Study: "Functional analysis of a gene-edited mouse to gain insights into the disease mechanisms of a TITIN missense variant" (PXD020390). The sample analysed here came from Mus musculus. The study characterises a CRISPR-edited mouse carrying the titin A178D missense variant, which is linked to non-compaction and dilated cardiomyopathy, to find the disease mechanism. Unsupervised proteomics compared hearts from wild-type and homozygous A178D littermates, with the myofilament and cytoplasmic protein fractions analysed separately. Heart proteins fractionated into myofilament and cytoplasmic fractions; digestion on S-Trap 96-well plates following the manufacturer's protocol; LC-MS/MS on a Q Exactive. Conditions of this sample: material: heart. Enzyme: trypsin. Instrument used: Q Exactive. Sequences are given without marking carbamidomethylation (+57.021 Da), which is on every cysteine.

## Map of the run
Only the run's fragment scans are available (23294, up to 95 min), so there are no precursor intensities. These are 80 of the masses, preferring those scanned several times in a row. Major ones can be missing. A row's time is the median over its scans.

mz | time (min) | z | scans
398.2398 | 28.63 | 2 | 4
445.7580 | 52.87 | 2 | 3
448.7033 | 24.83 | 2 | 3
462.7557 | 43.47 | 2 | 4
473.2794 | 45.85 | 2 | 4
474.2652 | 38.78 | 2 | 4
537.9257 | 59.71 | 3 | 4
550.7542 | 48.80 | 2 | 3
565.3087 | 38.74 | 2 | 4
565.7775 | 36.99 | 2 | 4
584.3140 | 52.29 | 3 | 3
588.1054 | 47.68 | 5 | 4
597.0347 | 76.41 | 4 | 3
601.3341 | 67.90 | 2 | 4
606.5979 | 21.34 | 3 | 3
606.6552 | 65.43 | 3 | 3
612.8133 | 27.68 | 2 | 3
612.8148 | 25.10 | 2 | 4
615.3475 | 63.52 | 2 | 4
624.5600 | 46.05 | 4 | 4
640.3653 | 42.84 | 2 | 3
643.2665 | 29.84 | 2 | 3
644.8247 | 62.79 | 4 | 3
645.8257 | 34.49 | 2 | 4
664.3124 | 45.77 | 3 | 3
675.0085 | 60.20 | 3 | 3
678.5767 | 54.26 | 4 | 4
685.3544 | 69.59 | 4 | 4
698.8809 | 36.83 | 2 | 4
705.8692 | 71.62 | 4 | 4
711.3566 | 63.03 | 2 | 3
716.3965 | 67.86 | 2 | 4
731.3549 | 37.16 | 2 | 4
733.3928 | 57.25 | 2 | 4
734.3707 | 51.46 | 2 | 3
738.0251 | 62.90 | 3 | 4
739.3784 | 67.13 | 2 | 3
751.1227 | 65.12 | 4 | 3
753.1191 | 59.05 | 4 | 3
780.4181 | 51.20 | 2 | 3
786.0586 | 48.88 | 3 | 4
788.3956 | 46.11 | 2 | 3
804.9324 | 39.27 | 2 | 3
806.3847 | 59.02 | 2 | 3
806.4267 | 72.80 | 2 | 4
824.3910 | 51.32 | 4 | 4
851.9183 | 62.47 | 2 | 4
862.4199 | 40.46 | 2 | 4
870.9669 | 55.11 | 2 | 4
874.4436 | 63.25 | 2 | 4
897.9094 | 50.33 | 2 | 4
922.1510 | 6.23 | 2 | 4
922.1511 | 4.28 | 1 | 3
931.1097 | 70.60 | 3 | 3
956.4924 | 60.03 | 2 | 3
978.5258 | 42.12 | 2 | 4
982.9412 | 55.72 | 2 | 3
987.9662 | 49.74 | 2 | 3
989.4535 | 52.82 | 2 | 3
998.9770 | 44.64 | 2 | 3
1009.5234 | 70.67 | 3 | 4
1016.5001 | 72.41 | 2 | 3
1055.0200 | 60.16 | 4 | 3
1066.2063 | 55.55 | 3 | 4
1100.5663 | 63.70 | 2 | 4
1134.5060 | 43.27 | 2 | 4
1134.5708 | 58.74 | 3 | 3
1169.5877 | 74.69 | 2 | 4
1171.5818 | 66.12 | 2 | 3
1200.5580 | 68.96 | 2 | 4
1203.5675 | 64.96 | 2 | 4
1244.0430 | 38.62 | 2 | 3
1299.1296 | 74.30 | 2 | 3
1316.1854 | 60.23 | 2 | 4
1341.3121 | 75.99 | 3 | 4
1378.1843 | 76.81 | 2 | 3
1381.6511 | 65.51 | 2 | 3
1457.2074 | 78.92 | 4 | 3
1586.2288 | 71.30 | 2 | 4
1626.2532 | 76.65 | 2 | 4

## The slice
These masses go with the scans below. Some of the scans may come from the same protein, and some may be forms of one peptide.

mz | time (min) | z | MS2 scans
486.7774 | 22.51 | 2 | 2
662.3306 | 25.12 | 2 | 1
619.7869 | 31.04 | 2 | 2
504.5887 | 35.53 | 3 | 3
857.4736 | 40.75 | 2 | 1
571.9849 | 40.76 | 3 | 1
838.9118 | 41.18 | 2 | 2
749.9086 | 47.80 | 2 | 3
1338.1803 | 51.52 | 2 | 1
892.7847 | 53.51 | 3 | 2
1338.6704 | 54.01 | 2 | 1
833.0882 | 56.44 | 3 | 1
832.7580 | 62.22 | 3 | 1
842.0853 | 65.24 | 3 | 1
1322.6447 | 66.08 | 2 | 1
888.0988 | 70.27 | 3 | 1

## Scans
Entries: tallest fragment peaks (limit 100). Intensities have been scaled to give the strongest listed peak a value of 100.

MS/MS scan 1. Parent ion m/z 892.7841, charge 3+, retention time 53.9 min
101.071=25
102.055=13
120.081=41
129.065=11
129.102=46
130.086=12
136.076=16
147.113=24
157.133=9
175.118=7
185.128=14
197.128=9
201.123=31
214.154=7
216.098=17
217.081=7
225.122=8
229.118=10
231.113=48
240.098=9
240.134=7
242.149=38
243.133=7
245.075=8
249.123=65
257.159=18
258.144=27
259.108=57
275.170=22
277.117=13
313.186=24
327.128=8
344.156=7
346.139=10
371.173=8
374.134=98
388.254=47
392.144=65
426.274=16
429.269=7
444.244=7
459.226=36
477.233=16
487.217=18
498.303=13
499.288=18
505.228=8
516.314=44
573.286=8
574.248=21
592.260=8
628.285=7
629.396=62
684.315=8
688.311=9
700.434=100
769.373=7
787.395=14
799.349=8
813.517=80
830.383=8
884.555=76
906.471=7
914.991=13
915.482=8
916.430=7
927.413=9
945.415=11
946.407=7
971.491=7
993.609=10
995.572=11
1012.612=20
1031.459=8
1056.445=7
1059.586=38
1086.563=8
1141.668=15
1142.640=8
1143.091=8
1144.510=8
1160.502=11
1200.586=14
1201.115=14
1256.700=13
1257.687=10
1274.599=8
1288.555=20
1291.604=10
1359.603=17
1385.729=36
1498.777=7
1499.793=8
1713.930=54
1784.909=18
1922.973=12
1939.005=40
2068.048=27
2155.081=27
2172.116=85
First choice: EFDISQQN(+0.98)SKIEDEQALALQLQK, probability 90%
Identified fragments: 700.434 is y6 | 374.134 is b3-18 | 2172.116 is y19 | 813.517 is y7 | 884.555 is y8 | 392.144 is b3 | 249.123 is a2 | 629.396 is y5 | 259.108 is b2-18 | 1713.930 is y15 | 388.254 is y3 | 129.102 is y1-18 | 516.314 is y4 | 120.081 is imm(F) | 1939.005 is y17-18 | 242.149 is int. LQ | 1385.729 is y12 | 201.123 is int. IS | 2155.081 is y19-17 | 2068.048 is y18-17 | 258.144 is y2-17 | 101.071 is imm(Q) | 313.186 is int. QAL | 147.113 is y1 | 275.170 is y2 | 574.248 is b5-18 | 1012.612 is y9 | 487.217 is b4-18 | 499.288 is y4-17 | 257.159 is y2-18 | 216.098 is int. SQ | 477.233 is a4 | 1141.668 is y10 | 185.128 is int. AL | 1256.700 is y11 | 498.303 is y9-17(2+) | 914.991 is y16(2+) | 102.055 is a1 | 277.117 is b2 | 130.086 is y1-17 | 1291.604 is b11 | 229.118 is int. DI | 157.133 is int. AL-28 | 505.228 is b4 | 592.260 is b5 | 1086.563 is y19(2+) | 1143.091 is y20(2+) | 245.075 is int. ED | 225.122 is int. IE-18 | 1274.599 is b11-17 | 906.471 is y16-17(2+) | 344.156 is int. SQQ | 217.081 is int. ED-28 | 243.133 is int. IE | 444.244 is int. N(+0.98)SKI | 214.154 is int. LQ-28

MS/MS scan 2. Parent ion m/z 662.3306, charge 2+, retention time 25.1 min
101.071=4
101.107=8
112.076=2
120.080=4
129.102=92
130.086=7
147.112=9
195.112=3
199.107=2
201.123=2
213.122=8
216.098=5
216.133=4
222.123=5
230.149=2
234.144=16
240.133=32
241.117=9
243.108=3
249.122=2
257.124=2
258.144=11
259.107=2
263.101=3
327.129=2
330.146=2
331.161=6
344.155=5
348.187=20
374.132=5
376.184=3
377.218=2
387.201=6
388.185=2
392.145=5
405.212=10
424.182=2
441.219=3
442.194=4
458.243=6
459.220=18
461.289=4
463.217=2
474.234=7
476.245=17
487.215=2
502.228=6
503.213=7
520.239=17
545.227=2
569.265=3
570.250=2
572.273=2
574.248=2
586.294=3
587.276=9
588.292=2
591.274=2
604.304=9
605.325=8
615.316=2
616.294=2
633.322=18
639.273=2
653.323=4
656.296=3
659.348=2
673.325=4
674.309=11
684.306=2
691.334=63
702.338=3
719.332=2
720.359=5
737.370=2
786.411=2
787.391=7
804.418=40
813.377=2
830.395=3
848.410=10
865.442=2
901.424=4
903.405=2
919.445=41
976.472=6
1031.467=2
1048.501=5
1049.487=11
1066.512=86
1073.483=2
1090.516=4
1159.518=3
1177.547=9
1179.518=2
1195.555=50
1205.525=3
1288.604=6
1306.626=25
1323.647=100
First choice: KEFDISQQNSK, probability 99%
Identified fragments: 1323.647 is prec | 129.102 is y1-18 | 1066.512 is y9 | 691.334 is y6 | 1195.555 is y10 | 919.445 is y8 | 804.418 is y7 | 240.133 is b2-18 | 348.187 is y3 | 459.220 is y4-17 | 633.322 is b5 | 520.239 is b4 | 476.245 is y4 | 234.144 is y2 | 258.144 is b2 | 1049.487 is y9-17 | 674.309 is y6-17 | 848.410 is b7 | 405.212 is b3 | 1177.547 is b10 | 147.112 is y1 | 587.276 is y5-17 | 241.117 is b2-17 | 604.304 is y5 | 605.325 is a5 | 101.107 is a1 | 130.086 is y1-17 | 787.391 is y7-17 | 503.213 is b4-17 | 976.472 is b8 | 387.201 is b3-18 | 502.228 is b4-18 | 331.161 is y3-17 | 216.098 is int. SQ | 344.155 is int. SQQ | 720.359 is b6 | 374.132 is int. EFD-18 | 392.145 is int. EFD | 1048.501 is y9-18 | 653.323 is prec-18(2+) | 1090.516 is b9 | 216.133 is y2-18 | 120.080 is imm(F) | 101.071 is imm(Q) | 673.325 is y6-18 | 830.395 is b7-18 | 243.108 is int. QN | 702.338 is b6-18 | 263.101 is int. FD | 586.294 is y5-18 | 376.184 is int. FDI | 786.411 is y7-18 | 616.294 is b5-17 | 201.123 is int. IS | 257.124 is int. QQ | 615.316 is b5-18 | 1073.483 is b9-17 | 463.217 is int. FDIS | 388.185 is b3-17 | 230.149 is a2 | 377.218 is a3

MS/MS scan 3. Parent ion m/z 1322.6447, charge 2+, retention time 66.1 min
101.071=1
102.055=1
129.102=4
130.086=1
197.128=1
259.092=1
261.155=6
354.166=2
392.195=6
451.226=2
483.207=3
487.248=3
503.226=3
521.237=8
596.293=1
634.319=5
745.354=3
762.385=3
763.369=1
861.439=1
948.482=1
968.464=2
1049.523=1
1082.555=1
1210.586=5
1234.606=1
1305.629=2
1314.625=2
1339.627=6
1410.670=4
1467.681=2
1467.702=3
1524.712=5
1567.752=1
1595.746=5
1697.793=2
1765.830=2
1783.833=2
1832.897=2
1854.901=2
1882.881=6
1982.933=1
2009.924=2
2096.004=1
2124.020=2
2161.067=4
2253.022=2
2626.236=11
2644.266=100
First choice: ELEEIS(-18.01)ERLEEAGGATSVQIEMNK, probability 20%; else ELE(-18.01)EISERLEEAGGATSVQIEMNK, probability 20%; else E(-18.01)LEEISERLEEAGGATSVQIEMNK, probability 20%; else ELEEISE(-18.01)RLEEAGGATSVQIEMNK, probability 15%; else other, probability 25%
Same sequence; the site is what is uncertain.
Identified fragments, taking the likeliest candidate: 2644.266 is prec | 521.237 is y4 | 261.155 is y2 | 392.195 is y3 | 1339.627 is b11 | 1882.881 is b18 | 1595.746 is b15 | 1524.712 is b14 | 1210.586 is b10 | 634.319 is y5 | 1410.670 is b12 | 129.102 is y1-18 | 762.385 is y6 | 503.226 is y4-18 | 745.354 is y6-17 | 483.207 is b4-18 | 1467.702 is b13 | 1854.901 is a18 | 1305.629 is y13 | 1765.830 is b17-18 | 354.166 is b3-18 | 1832.897 is y17 | 1783.833 is b17 | 968.464 is b8 | 2124.020 is b20 | 596.293 is b5-18 | 948.482 is y8 | 1049.523 is y9 | 1234.606 is y12 | 1567.752 is a15 | 861.439 is y7 | 102.055 is a1 | 101.071 is imm(Q) | 130.086 is y1-17

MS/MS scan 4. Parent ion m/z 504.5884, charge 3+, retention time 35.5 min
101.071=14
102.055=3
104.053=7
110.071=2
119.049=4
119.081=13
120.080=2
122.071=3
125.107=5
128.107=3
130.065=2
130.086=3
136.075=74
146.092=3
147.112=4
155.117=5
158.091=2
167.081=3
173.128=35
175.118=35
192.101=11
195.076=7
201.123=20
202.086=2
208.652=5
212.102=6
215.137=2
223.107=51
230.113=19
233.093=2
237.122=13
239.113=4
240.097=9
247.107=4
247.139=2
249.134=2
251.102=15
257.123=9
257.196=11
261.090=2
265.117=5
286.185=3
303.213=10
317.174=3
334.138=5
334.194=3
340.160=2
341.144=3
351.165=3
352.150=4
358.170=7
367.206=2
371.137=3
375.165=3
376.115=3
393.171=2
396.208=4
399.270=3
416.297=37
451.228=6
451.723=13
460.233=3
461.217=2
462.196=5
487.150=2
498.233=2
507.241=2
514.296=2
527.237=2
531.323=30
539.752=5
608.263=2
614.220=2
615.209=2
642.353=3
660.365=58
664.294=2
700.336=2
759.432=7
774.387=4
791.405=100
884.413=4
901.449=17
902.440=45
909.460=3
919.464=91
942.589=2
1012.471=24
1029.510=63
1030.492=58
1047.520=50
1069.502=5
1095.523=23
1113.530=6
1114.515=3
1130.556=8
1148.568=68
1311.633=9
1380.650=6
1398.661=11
First choice: LSYTQQMEDLKR, probability 99%
Identified fragments: 791.405 is y6 | 919.464 is y7 | 136.075 is imm(Y) | 1148.568 is y9 | 1029.510 is y8-18 | 660.365 is y5 | 1030.492 is y8-17 | 223.107 is int. SY-28 | 1047.520 is y8 | 902.440 is y7-17 | 416.297 is y3 | 175.118 is y1 | 173.128 is a2 | 531.323 is y4 | 201.123 is b2 | 230.113 is int. TQ | 901.449 is y7-18 | 251.102 is int. SY | 101.071 is imm(Q) | 451.723 is y7-17(2+) | 237.122 is int. YT-28 | 1398.661 is y11 | 303.213 is y2 | 1311.633 is y10 | 257.123 is int. QQ | 1130.556 is y9-18 | 104.053 is imm(M) | 358.170 is int. TQQ | 1380.650 is y11-18 | 212.102 is int. TQ-18 | 451.228 is y7-18(2+) | 208.652 is y3(2+) | 265.117 is int. YT | 334.138 is int. SYT-18 | 352.150 is int. SYT | 396.208 is y6(2+) | 247.107 is int. YT-18 | 376.115 is int. MED | 102.055 is imm(E) | 642.353 is y5-18 | 460.233 is y7(2+) | 286.185 is y2-17 | 399.270 is y3-17 | 261.090 is int. ME | 340.160 is int. TQQ-18 | 158.091 is y1-17 | 233.093 is int. ME-28 | 514.296 is y4-17

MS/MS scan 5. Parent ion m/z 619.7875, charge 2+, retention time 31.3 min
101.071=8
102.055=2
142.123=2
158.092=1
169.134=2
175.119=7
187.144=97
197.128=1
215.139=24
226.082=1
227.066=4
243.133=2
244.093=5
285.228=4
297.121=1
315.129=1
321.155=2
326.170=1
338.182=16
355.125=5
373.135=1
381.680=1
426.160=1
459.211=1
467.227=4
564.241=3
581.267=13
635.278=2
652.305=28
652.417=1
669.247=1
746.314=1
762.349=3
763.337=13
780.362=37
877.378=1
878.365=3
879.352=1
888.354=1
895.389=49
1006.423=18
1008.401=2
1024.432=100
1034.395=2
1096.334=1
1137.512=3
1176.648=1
First choice: TLEDQANEYR, probability 99%
Identified fragments: 1024.432 is y8 | 187.144 is a2 | 895.389 is y7 | 780.362 is y6 | 652.305 is y5 | 215.139 is b2 | 1006.423 is y8-18 | 338.182 is y2 | 581.267 is y4 | 763.337 is y6-17 | 101.071 is imm(Q) | 175.119 is y1 | 355.125 is int. EDQ-18 | 244.093 is int. DQ | 467.227 is y3 | 878.365 is y7-17 | 762.349 is y6-18 | 1137.512 is y9 | 564.241 is y4-17 | 243.133 is int. LE | 321.155 is y2-17 | 635.278 is y5-17 | 102.055 is imm(E) | 459.211 is b4 | 315.129 is int. DQA | 381.680 is y6-18(2+) | 158.092 is y1-17 | 373.135 is int. EDQ | 877.378 is y7-18 | 326.170 is b3-18 | 197.128 is b2-18

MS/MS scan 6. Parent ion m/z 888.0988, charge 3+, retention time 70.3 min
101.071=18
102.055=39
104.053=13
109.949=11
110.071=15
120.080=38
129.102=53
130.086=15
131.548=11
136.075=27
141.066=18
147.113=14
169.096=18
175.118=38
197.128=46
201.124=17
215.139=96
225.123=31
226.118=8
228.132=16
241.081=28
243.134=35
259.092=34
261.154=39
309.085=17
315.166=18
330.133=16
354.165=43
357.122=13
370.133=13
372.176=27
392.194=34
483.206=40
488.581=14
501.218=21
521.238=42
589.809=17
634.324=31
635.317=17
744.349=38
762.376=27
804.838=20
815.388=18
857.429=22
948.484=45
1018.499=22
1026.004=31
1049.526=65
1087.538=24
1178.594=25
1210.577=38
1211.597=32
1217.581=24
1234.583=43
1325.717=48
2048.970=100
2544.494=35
First choice: ELEEISERLEEAGGATSVQIEMNK, probability 99%
Identified fragments: 2048.970 is y19 | 215.139 is a2 | 1049.526 is y9 | 129.102 is y1-18 | 948.484 is y8 | 354.165 is b3-18 | 521.238 is y4 | 483.206 is b4-18 | 261.154 is y2 | 102.055 is a1 | 1210.577 is y22(2+) | 243.134 is b2 | 259.092 is int. EE | 392.194 is y3 | 1211.597 is b10-17 | 634.324 is y5 | 225.123 is b2-18 | 241.081 is int. EE-18 | 372.176 is b3 | 762.376 is y6 | 1217.581 is y12-17 | 501.218 is b4 | 315.166 is int. SVQ | 101.071 is imm(Q) | 201.124 is int. IS | 228.132 is int. VQ | 130.086 is y1-17 | 147.113 is y1 | 104.053 is imm(M)

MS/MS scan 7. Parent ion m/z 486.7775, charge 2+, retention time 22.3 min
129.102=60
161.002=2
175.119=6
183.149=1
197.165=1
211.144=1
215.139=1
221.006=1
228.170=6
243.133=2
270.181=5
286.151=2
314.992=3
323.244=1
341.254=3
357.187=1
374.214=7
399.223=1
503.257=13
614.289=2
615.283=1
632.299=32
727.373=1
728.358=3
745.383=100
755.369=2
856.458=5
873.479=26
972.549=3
First choice: VKLEEAQR, probability 99%
Identified fragments: 745.383 is y6 | 632.299 is y5 | 873.479 is y7 | 503.257 is y4 | 374.214 is y3 | 175.119 is y1 | 228.170 is b2 | 856.458 is y7-17 | 341.254 is b3 | 728.358 is y6-17 | 972.549 is prec | 614.289 is y5-18 | 286.151 is y2-17 | 243.133 is int. LE | 323.244 is b3-18 | 357.187 is y3-17 | 727.373 is y6-18 | 211.144 is b2-17 | 215.139 is int. LE-28

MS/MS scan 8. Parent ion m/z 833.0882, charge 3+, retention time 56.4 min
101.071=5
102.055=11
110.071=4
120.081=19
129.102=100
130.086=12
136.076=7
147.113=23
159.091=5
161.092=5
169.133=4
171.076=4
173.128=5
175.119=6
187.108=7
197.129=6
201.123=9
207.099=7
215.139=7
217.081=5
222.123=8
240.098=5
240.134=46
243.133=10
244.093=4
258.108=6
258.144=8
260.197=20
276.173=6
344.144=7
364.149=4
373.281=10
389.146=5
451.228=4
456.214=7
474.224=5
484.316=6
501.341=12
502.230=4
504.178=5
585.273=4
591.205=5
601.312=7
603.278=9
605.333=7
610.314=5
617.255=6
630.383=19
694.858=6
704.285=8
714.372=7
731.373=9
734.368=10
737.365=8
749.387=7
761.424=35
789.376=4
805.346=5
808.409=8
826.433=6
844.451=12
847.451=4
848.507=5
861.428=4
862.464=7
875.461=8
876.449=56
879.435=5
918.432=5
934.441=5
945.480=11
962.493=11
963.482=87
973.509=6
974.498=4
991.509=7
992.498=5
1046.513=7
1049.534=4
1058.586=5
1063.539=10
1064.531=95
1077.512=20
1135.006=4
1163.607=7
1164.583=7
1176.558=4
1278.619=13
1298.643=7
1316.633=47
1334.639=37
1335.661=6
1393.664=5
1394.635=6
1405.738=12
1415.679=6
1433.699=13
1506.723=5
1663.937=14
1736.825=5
First choice: EKSEFKLELDDVTSN(+0.98)MEQIIK, probability 98%
Identified fragments: 129.102 is y1-18 | 1064.531 is y9 | 963.482 is y8 | 876.449 is y7 | 1316.633 is b11-18 | 240.134 is b2-18 | 1334.639 is b11 | 761.424 is y6 | 147.113 is y1 | 260.197 is y2 | 120.081 is imm(F) | 630.383 is y5 | 1433.699 is b12 | 1278.619 is y11 | 844.451 is b7-18 | 130.086 is y1-17 | 501.341 is y4 | 102.055 is a1 | 945.480 is y8-18 | 243.133 is int. LE | 373.281 is y3 | 603.278 is b5-18 | 201.123 is int. VT | 731.373 is b6-18 | 258.144 is b2 | 1163.607 is y10 | 344.144 is int. LDD | 1046.513 is y9-18 | 215.139 is int. LE-28 | 862.464 is b7 | 601.312 is b10-18(2+) | 991.509 is b8 | 749.387 is b6 | 456.214 is b4-18 | 258.108 is int. EQ | 973.509 is b8-18 | 484.316 is y4-17 | 276.173 is int. FK | 101.071 is imm(Q) | 1506.723 is y13 | 1393.664 is y12 | 934.441 is b16(2+) | 173.128 is int. VT-28 | 610.314 is b10(2+) | 504.178 is int. N(+0.98)MEQ | 217.081 is int. SE | 474.224 is b4 | 1736.825 is b15 | 389.146 is int. MEQ | 240.098 is int. EQ-18 | 364.149 is int. SEF | 502.230 is int. MEQI

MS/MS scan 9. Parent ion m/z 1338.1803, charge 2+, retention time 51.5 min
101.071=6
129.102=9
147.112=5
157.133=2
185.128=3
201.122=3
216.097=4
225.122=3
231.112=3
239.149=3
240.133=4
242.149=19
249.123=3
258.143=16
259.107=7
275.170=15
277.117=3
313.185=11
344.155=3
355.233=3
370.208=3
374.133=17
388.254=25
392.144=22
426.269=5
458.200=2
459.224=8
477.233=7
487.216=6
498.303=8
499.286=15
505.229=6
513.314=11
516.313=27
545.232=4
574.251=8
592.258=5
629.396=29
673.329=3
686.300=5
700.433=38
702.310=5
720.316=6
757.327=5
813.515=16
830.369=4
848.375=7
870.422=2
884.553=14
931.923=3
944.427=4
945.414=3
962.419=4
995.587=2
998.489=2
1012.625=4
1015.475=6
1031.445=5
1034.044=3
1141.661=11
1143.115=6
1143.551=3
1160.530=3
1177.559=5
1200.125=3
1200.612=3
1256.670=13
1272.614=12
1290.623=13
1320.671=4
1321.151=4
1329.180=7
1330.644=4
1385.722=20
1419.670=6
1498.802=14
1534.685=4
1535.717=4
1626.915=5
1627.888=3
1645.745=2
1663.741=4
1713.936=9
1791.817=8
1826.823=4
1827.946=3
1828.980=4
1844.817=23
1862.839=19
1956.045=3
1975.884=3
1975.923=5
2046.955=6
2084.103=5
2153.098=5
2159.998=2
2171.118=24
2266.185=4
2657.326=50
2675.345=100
Compared with scan 1, this peptide measures about 0.98 Da lighter. The peaks in common include scan 1's y5, y6, y7, y8, y9, y10, y12 and y15. Shifted by that mass: that scan's b11 to 1290.623, y19 to 2171.118.
First choice: EFDISQQNSKIEDEQALALQLQK, probability 99%
Identified fragments: 2675.345 is prec | 700.433 is y6 | 629.396 is y5 | 516.313 is y4 | 388.254 is y3 | 2171.118 is y19 | 1844.817 is b16-18 | 392.144 is b3 | 1385.722 is y12 | 1862.839 is b16 | 242.149 is int. LQ | 374.133 is b3-18 | 258.143 is y2-17 | 813.515 is y7 | 499.286 is y4-17 | 275.170 is y2 | 884.553 is y8 | 1498.802 is y13 | 1290.623 is b11 | 1256.670 is y11 | 1272.614 is b11-18 | 1141.661 is y10 | 313.185 is int. QAL | 129.102 is y1-18 | 1713.936 is y15 | 574.251 is b5-18 | 498.303 is y4-18 | 1791.817 is b15 | 259.107 is b2-18 | 1329.180 is prec-18(2+) | 477.233 is a4 | 848.375 is b7 | 101.071 is imm(Q) | 487.216 is b4-18 | 505.229 is b4 | 1015.475 is b18-17(2+) | 1419.670 is b12 | 2046.955 is b18 | 720.316 is b6 | 147.112 is y1 | 2084.103 is y18 | 592.258 is b5 | 1975.923 is b17 | 1626.915 is y14 | 1031.445 is b9-18 | 702.310 is b6-18 | 1177.559 is b10 | 2153.098 is y19-18 | 426.269 is int. LALQ | 962.419 is b8 | 2266.185 is y20-18 | 1663.741 is b14 | 1012.625 is y9 | 1534.685 is b13 | 216.097 is int. SQ | 830.369 is b7-18 | 185.128 is int. AL | 370.208 is int. QLQ | 1160.530 is b10-17 | 249.123 is a2 | 1956.045 is y17 | 201.122 is int. IS | 1200.125 is y21(2+) | 344.155 is int. SQQ | 931.923 is b16(2+) | 1034.044 is y18-17(2+) | 355.233 is int. LQL | 277.117 is b2 | 458.200 is int. SQQN | 995.587 is y9-17 | 157.133 is int. AL-28 | 1645.745 is b14-18

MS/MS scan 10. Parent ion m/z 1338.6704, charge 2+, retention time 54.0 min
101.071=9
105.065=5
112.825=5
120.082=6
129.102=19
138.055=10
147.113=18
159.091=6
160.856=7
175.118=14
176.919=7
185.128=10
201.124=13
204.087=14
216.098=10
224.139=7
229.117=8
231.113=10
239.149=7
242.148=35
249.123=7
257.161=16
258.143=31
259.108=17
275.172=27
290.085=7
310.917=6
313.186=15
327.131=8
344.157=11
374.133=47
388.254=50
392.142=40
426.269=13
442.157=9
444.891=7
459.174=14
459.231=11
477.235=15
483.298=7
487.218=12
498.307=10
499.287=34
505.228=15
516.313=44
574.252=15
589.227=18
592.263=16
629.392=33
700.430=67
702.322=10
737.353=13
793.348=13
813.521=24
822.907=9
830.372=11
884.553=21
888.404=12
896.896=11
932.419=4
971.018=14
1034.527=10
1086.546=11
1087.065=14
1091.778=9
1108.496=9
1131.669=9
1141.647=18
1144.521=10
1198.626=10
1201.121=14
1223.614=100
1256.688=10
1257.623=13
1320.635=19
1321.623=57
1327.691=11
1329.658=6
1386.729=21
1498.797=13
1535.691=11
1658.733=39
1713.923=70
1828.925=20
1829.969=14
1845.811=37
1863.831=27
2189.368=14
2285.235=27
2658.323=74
The same neutral mass as scan 1, at another charge and at about the same time. Shared peaks include that scan's y5, y6, y7, y8, y10, y11, y15 and y19(2+).
First choice: EFDISQQN(+0.98)SKIEDEQALALQLQK, probability 98%
Identified fragments: 1713.923 is y15 | 700.430 is y6 | 388.254 is y3 | 374.133 is b3-18 | 516.313 is y4 | 392.142 is b3 | 1845.811 is b16-18 | 242.148 is int. LQ | 499.287 is y4-17 | 629.392 is y5 | 258.143 is y2-17 | 275.172 is y2 | 1863.831 is b16 | 2285.235 is y20 | 813.521 is y7 | 884.553 is y8 | 129.102 is y1-18 | 147.113 is y1 | 1141.647 is y10 | 259.108 is b2-18 | 257.161 is y2-18 | 592.263 is b5 | 477.235 is a4 | 574.252 is b5-18 | 313.186 is int. QAL | 505.228 is b4 | 426.269 is int. LALQ | 1498.797 is y13 | 201.124 is int. IS | 487.218 is b4-18 | 1535.691 is b13 | 896.896 is b15(2+) | 830.372 is b7-18 | 1086.546 is y19(2+) | 344.157 is int. SQQ | 1034.527 is y18-17(2+) | 1256.688 is y11 | 216.098 is int. SQ | 185.128 is int. AL | 702.322 is b6-18 | 101.071 is imm(Q) | 229.117 is int. DI | 249.123 is a2 | 1329.658 is prec-18(2+) | 120.082 is imm(F) | 932.419 is b16(2+)

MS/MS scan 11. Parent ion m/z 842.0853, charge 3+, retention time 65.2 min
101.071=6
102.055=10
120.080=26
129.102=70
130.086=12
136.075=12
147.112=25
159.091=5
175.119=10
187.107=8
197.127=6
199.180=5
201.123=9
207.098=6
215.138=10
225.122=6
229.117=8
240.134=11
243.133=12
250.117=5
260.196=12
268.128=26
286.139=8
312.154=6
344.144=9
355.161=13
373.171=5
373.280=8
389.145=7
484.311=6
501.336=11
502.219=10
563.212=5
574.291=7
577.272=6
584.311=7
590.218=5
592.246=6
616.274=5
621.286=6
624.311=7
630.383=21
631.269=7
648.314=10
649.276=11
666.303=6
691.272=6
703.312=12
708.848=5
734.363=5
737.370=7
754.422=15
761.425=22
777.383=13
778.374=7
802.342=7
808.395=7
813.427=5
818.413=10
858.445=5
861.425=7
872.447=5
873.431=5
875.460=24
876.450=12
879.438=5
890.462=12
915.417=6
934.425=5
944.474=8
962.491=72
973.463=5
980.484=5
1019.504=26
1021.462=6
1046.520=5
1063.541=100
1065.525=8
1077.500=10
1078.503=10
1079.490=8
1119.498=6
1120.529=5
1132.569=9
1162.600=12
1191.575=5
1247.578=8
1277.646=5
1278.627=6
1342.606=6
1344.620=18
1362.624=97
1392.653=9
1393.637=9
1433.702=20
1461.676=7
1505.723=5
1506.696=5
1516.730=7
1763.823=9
Against scan 8, this peptide measures about 26.99 Da heavier. The peaks in common include that scan's y1, y2, y3, y4, y5 and y6. Moved by the same mass: that scan's b15 to 1763.823.
First choice: (+27.99)-EKSEFKLELDDVTSNMEQIIK, probability 85%; else other, probability 15%
Identified fragments: 1063.541 is y9 | 1362.624 is b11 | 962.491 is y8 | 129.102 is y1-18 | 120.080 is imm(F) | 268.128 is b2-18 | 1019.504 is b8 | 147.112 is y1 | 875.460 is y7 | 761.425 is y6 | 630.383 is y5 | 1344.620 is b11-18 | 355.161 is b3-18 | 777.383 is b6 | 260.196 is y2 | 130.086 is y1-17 | 890.462 is b7 | 1162.600 is y10 | 243.133 is int. LE | 649.276 is b5 | 501.336 is y4 | 215.138 is int. LE-28 | 502.219 is b4 | 102.055 is imm(E) | 1392.653 is y12 | 1132.569 is b9 | 344.144 is int. LDD | 1763.823 is b15 | 201.123 is int. VT | 944.474 is y8-18 | 229.117 is int. LD | 373.280 is y3 | 286.139 is b2 | 624.311 is b10(2+) | 631.269 is b5-18 | 389.145 is int. MEQ | 101.071 is imm(Q) | 225.122 is int. LE-18 | 484.311 is y4-17 | 621.286 is a5 | 858.445 is y7-17 | 1277.646 is y11 | 1046.520 is y9-17 | 873.431 is b7-17 | 872.447 is b7-18 | 1505.723 is y13 | 373.171 is b3

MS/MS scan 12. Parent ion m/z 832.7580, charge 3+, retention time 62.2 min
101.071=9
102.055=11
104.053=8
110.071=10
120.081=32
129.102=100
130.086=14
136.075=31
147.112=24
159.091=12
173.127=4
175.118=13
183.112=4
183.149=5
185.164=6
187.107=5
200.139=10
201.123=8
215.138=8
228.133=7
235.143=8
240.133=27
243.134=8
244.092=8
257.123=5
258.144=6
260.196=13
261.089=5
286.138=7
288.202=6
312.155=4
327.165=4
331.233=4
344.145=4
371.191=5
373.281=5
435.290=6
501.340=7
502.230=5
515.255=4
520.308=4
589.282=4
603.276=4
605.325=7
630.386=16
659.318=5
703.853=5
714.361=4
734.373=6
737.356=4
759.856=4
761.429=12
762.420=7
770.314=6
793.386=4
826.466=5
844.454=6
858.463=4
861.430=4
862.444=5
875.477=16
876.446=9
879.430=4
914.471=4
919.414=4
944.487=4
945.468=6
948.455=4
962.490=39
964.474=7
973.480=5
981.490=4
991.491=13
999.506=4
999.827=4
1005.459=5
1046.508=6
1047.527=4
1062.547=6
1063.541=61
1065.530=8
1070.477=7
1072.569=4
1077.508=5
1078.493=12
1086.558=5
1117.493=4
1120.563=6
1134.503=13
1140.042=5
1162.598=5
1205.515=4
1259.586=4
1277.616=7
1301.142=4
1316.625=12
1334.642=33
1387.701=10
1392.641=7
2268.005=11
Against scan 8, the neutral mass is about 0.99 Da lighter. Shared peaks include scan 8's b8, b11, y1, y2, y3, y4, y5 and y6. Moved by the same mass: that scan's y7 to 875.477, y8 to 962.490, y9 to 1063.541, y10 to 1162.598, y11 to 1277.616.
First choice: EKSEFKLELDDVTSNMEQIIK, probability 99%
Identified fragments: 129.102 is y1-18 | 1063.541 is y9 | 962.490 is y8 | 1334.642 is b11 | 120.081 is imm(F) | 240.133 is b2-18 | 147.112 is y1 | 875.477 is y7 | 630.386 is y5 | 130.086 is y1-17 | 991.491 is b8 | 260.196 is y2 | 761.429 is y6 | 1316.625 is b11-18 | 102.055 is a1 | 101.071 is imm(Q) | 243.134 is int. LE | 104.053 is imm(M) | 215.138 is int. LE-28 | 201.123 is int. VT | 1392.641 is y12 | 1277.616 is y11 | 501.340 is y4 | 844.454 is b7-18 | 1046.508 is y9-17 | 258.144 is b2 | 945.468 is y8-17 | 261.089 is int. ME | 1162.598 is y10 | 973.480 is b8-18 | 371.191 is int. EQI | 373.281 is y3 | 502.230 is int. MEQI | 659.318 is b11-17(2+) | 344.145 is int. LDD | 183.112 is int. VT-18 | 327.165 is b3-18 | 173.127 is int. VT-28 | 944.487 is y8-18 | 603.276 is b5-18

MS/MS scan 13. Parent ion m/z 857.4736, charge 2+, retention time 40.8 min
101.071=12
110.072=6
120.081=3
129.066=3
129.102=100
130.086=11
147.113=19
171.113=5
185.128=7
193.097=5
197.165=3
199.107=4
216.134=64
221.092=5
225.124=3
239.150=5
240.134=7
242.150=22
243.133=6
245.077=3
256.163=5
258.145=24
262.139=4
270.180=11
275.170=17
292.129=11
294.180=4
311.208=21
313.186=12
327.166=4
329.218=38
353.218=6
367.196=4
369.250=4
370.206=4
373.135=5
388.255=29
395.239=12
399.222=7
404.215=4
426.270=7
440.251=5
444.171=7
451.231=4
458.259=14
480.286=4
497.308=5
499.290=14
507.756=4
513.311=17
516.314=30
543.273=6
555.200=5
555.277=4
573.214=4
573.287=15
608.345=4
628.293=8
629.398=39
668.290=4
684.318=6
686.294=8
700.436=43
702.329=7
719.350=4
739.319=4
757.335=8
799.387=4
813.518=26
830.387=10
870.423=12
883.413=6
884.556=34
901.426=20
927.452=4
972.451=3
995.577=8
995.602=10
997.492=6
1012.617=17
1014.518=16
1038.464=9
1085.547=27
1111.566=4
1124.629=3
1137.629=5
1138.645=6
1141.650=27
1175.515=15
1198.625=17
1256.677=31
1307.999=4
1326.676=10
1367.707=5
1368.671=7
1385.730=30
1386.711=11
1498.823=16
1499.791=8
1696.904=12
Against scan 9, the neutral mass is about 961.41 Da lighter. The peaks in common include scan 9's y6, y7, y8, y9, y10, y11, y12 and y13. Moved by the same mass: scan 9's b11 to 329.218 (b3 here), b12 to 458.259 (b4 here), b14 to 702.329 (b6 here), b15 to 830.387 (b7 here), b16 to 901.426 (b8 here).
First choice: SKIEDEQALALQLQK, probability 99%
Identified fragments: 129.102 is y1-18 | 216.134 is b2 | 700.436 is y6 | 629.398 is y5 | 329.218 is b3 | 884.556 is y8 | 1256.677 is y11 | 516.314 is y4 | 1385.730 is y12 | 388.255 is y3 | 1085.547 is b10 | 1141.650 is y10 | 813.518 is y7 | 258.145 is y2-17 | 242.150 is int. LQ | 311.208 is b3-18 | 901.426 is b8 | 147.113 is y1 | 275.170 is y2 | 1198.625 is b11 | 1012.617 is y9 | 1014.518 is b9 | 1498.823 is y13 | 573.287 is b5 | 499.290 is y4-17 | 458.259 is b4 | 101.071 is imm(Q) | 313.186 is int. QAL | 130.086 is y1-17 | 830.387 is b7 | 1326.676 is b12 | 995.577 is y9-17 | 426.270 is int. LALQ | 444.171 is int. DEQA | 185.128 is int. AL | 702.329 is b6 | 243.133 is int. IE | 543.273 is b10(2+) | 997.492 is b9-17 | 684.318 is b6-18 | 883.413 is b8-18 | 373.135 is int. DEQ | 1367.707 is y12-18 | 440.251 is b4-18 | 256.163 is int. ALA | 370.206 is int. QLQ | 199.107 is b2-17 | 507.756 is b9(2+) | 555.277 is b5-18 | 369.250 is int. ALAL | 245.077 is int. ED | 1124.629 is y10-17 | 225.124 is int. IE-18

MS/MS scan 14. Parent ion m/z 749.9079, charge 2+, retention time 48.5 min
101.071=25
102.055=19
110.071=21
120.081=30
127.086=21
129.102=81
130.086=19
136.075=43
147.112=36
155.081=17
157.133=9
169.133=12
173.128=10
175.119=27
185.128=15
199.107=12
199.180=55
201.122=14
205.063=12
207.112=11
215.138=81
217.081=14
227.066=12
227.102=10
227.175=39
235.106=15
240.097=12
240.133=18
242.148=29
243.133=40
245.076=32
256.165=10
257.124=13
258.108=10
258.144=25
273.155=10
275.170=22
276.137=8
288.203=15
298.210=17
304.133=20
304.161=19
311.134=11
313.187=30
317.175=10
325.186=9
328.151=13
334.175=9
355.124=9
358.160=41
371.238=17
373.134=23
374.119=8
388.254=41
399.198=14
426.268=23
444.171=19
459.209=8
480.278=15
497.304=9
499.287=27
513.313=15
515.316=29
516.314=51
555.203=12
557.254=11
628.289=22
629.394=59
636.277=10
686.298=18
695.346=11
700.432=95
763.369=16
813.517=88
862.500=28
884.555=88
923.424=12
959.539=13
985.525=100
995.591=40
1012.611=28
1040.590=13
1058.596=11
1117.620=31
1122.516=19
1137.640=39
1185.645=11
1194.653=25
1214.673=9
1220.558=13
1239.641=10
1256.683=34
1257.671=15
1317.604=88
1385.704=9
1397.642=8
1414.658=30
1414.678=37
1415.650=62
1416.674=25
Against scan 13, the neutral mass is about 215.13 Da lighter. Recurring here: scan 13's y3, y4, y5, y6, y7, y8, y9 and y11. Moved by the same mass: scan 13's b4 to 243.133 (b2 here), b5 to 358.160 (b3 here), b8 to 686.298 (b6 here).
First choice: IEDEQALALQLQK, probability 99%
Identified fragments: 700.432 is y6 | 884.555 is y8 | 813.517 is y7 | 215.138 is a2 | 129.102 is y1-18 | 629.394 is y5 | 516.314 is y4 | 358.160 is b3 | 388.254 is y3 | 995.591 is y9-17 | 243.133 is b2 | 147.112 is y1 | 1256.683 is y11 | 313.187 is int. QAL | 1012.611 is y9 | 499.287 is y4-17 | 101.071 is imm(Q) | 258.144 is y2-17 | 373.134 is int. DEQ | 426.268 is int. LALQ | 275.170 is y2 | 102.055 is imm(E) | 444.171 is int. DEQA | 130.086 is y1-17 | 686.298 is b6 | 298.210 is int. LAL | 256.165 is int. ALA | 355.124 is int. DEQ-18 | 374.119 is int. EDE

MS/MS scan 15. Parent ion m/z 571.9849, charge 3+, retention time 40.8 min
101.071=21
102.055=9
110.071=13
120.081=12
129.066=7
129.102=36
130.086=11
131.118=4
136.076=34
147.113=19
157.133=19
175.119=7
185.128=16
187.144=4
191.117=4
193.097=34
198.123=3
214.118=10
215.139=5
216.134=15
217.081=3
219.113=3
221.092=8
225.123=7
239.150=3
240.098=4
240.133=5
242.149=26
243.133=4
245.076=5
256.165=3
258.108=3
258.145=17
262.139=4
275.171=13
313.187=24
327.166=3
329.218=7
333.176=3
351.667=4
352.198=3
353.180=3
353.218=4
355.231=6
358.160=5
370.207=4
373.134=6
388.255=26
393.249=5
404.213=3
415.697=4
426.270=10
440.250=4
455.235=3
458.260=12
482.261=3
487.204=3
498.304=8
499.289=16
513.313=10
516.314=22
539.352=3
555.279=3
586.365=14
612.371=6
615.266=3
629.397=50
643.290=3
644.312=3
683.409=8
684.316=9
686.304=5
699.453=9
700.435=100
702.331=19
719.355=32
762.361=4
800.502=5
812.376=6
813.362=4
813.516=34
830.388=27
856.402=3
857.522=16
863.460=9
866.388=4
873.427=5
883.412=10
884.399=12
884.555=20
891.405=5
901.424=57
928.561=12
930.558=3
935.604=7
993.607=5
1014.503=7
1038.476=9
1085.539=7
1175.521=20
Same neutral mass as scan 13, at another charge and at about the same time. Recurring here: that scan's y1, y2, y3, y4, y5, y6, y7 and y8.
First choice: SKIEDEQALALQLQK, probability 99%
Identified fragments: 700.435 is y6 | 901.424 is b8 | 629.397 is y5 | 129.102 is y1-18 | 813.516 is y7 | 830.388 is b7 | 242.149 is int. LQ | 388.255 is y3 | 313.187 is int. QAL | 516.314 is y4 | 101.071 is imm(Q) | 884.555 is y8 | 702.331 is b6 | 147.113 is y1 | 157.133 is int. AL-28 | 258.145 is y2-17 | 499.289 is y4-17 | 185.128 is int. AL | 216.134 is b2 | 275.171 is y2 | 884.399 is b8-17 | 458.260 is b4 | 130.086 is y1-17 | 426.270 is int. LALQ | 883.412 is b8-18 | 684.316 is b6-18 | 102.055 is imm(E) | 683.409 is y6-17 | 498.304 is y4-18 | 1014.503 is b9 | 329.218 is b3 | 1085.539 is b10 | 225.123 is int. IE-18 | 355.231 is int. LQL | 612.371 is y5-17 | 812.376 is b7-18 | 373.134 is int. DEQ | 245.076 is int. ED | 358.160 is int. IED | 873.427 is a8 | 215.139 is int. IE-28 | 813.362 is b7-17 | 243.133 is int. IE | 370.207 is int. QLQ | 415.697 is b7(2+) | 351.667 is b6(2+) | 240.098 is int. EQ-18 | 440.250 is b4-18 | 198.123 is b2-18 | 217.081 is int. ED-28 | 258.108 is int. EQ | 555.279 is b5-18 | 487.204 is int. IEDE | 256.165 is int. ALA

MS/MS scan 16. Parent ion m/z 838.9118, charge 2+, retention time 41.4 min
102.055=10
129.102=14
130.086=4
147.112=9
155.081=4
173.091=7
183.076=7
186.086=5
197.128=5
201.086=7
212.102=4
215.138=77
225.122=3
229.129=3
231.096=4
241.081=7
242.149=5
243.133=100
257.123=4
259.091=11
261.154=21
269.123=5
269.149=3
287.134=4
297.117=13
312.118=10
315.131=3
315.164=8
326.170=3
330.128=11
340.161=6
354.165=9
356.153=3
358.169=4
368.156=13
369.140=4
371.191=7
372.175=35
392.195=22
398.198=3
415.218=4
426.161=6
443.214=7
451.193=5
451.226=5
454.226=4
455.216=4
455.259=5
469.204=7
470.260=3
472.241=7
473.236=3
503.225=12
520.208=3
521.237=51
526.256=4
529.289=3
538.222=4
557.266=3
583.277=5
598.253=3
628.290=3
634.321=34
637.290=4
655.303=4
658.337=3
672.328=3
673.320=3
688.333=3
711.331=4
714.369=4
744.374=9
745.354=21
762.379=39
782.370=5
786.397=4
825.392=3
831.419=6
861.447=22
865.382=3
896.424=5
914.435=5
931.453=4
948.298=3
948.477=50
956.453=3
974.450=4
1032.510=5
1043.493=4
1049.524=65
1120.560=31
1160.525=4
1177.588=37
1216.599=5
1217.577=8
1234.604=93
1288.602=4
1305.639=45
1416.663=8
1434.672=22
Against scan 6, the neutral mass is about 985.47 Da lighter. The peaks in common include that scan's y1, y2, y3, y4, y5, y6, y8 and y9.
First choice: LEEAGGATSVQIEMNK, probability 99%
Identified fragments: 243.133 is b2 | 1234.604 is y12 | 215.138 is a2 | 1049.524 is y9 | 521.237 is y4 | 948.477 is y8 | 1305.639 is y13 | 762.379 is y6 | 1177.588 is y11 | 372.175 is b3 | 634.321 is y5 | 1120.560 is y10 | 392.195 is y3 | 861.447 is y7 | 1434.672 is y14 | 261.154 is y2 | 745.354 is y6-17 | 129.102 is y1-18 | 503.225 is y4-18 | 330.128 is int. EEA | 259.091 is int. EE | 102.055 is imm(E) | 312.118 is int. EEA-18 | 354.165 is b3-18 | 147.112 is y1 | 744.374 is y6-18 | 1416.663 is b14 | 315.164 is int. SVQ | 1217.577 is y12-17 | 443.214 is b4 | 201.086 is int. EA | 371.191 is int. QIE | 241.081 is int. EE-18 | 183.076 is int. EA-18 | 173.091 is int. AT | 186.086 is int. AGG | 1216.599 is y12-18 | 242.149 is int. QI | 782.370 is y15(2+) | 287.134 is int. GGAT | 130.086 is y1-17 | 711.331 is b8-18 | 931.453 is y8-17 | 415.218 is a4 | 155.081 is int. AT-18 | 231.096 is int. EE-28 | 257.123 is int. AGGA | 1043.493 is b11 | 628.290 is b7 | 225.122 is b2-18 | 470.260 is int. VQIE | 315.131 is int. EAGG

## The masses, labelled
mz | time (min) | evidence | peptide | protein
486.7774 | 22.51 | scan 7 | VKLEEAQR | Myh6
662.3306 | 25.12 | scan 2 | KEFDISQQNSK | Myh6
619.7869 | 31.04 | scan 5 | TLEDQANEYR | Myh6
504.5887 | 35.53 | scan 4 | LSYTQQMEDLKR | Myh6
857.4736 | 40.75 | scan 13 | SKIEDEQALALQLQK | Myh6
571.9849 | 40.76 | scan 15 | SKIEDEQALALQLQK | Myh6
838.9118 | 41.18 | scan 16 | LEEAGGATSVQIEMNK | Myh6 (or a close relative)
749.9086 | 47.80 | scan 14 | IEDEQALALQLQK | Myh6
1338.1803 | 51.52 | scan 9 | EFDISQQNSKIEDEQALALQLQK | Myh6
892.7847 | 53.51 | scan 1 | EFDISQQN(+0.98)SKIEDEQALALQLQK | Myh6
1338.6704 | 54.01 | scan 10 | EFDISQQN(+0.98)SKIEDEQALALQLQK | Myh6
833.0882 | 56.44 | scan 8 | EKSEFKLELDDVTSN(+0.98)MEQIIK | Myh6 (or a close relative)
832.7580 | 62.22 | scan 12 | EKSEFKLELDDVTSNMEQIIK | Myh6 (or a close relative)
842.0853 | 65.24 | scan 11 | (+27.99)-EKSEFKLELDDVTSNMEQIIK | Myh6 (or a close relative)
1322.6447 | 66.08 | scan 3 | ELEEIS(-18.01)ERLEEAGGATSVQIEMNK (only a guess) | Myh6 (or a close relative), if the peptide is right
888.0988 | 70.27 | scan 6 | ELEEISERLEEAGGATSVQIEMNK | Myh6 (or a close relative)

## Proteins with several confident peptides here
- Scans 1, 2, 4, 5, 6, 7, 8, 9, 10, 11, 12, 13, 14, 15 and 16: 10 peptides of Myosin-6 (Myh6, Q02566). These scans cover residues 1085-1108, 1144-1167, 1222-1242, 1253-1270 and 1308-1319 of its 1938 residues. 3 of the peptides could also come from a close relative. Scan 3 may belong here too.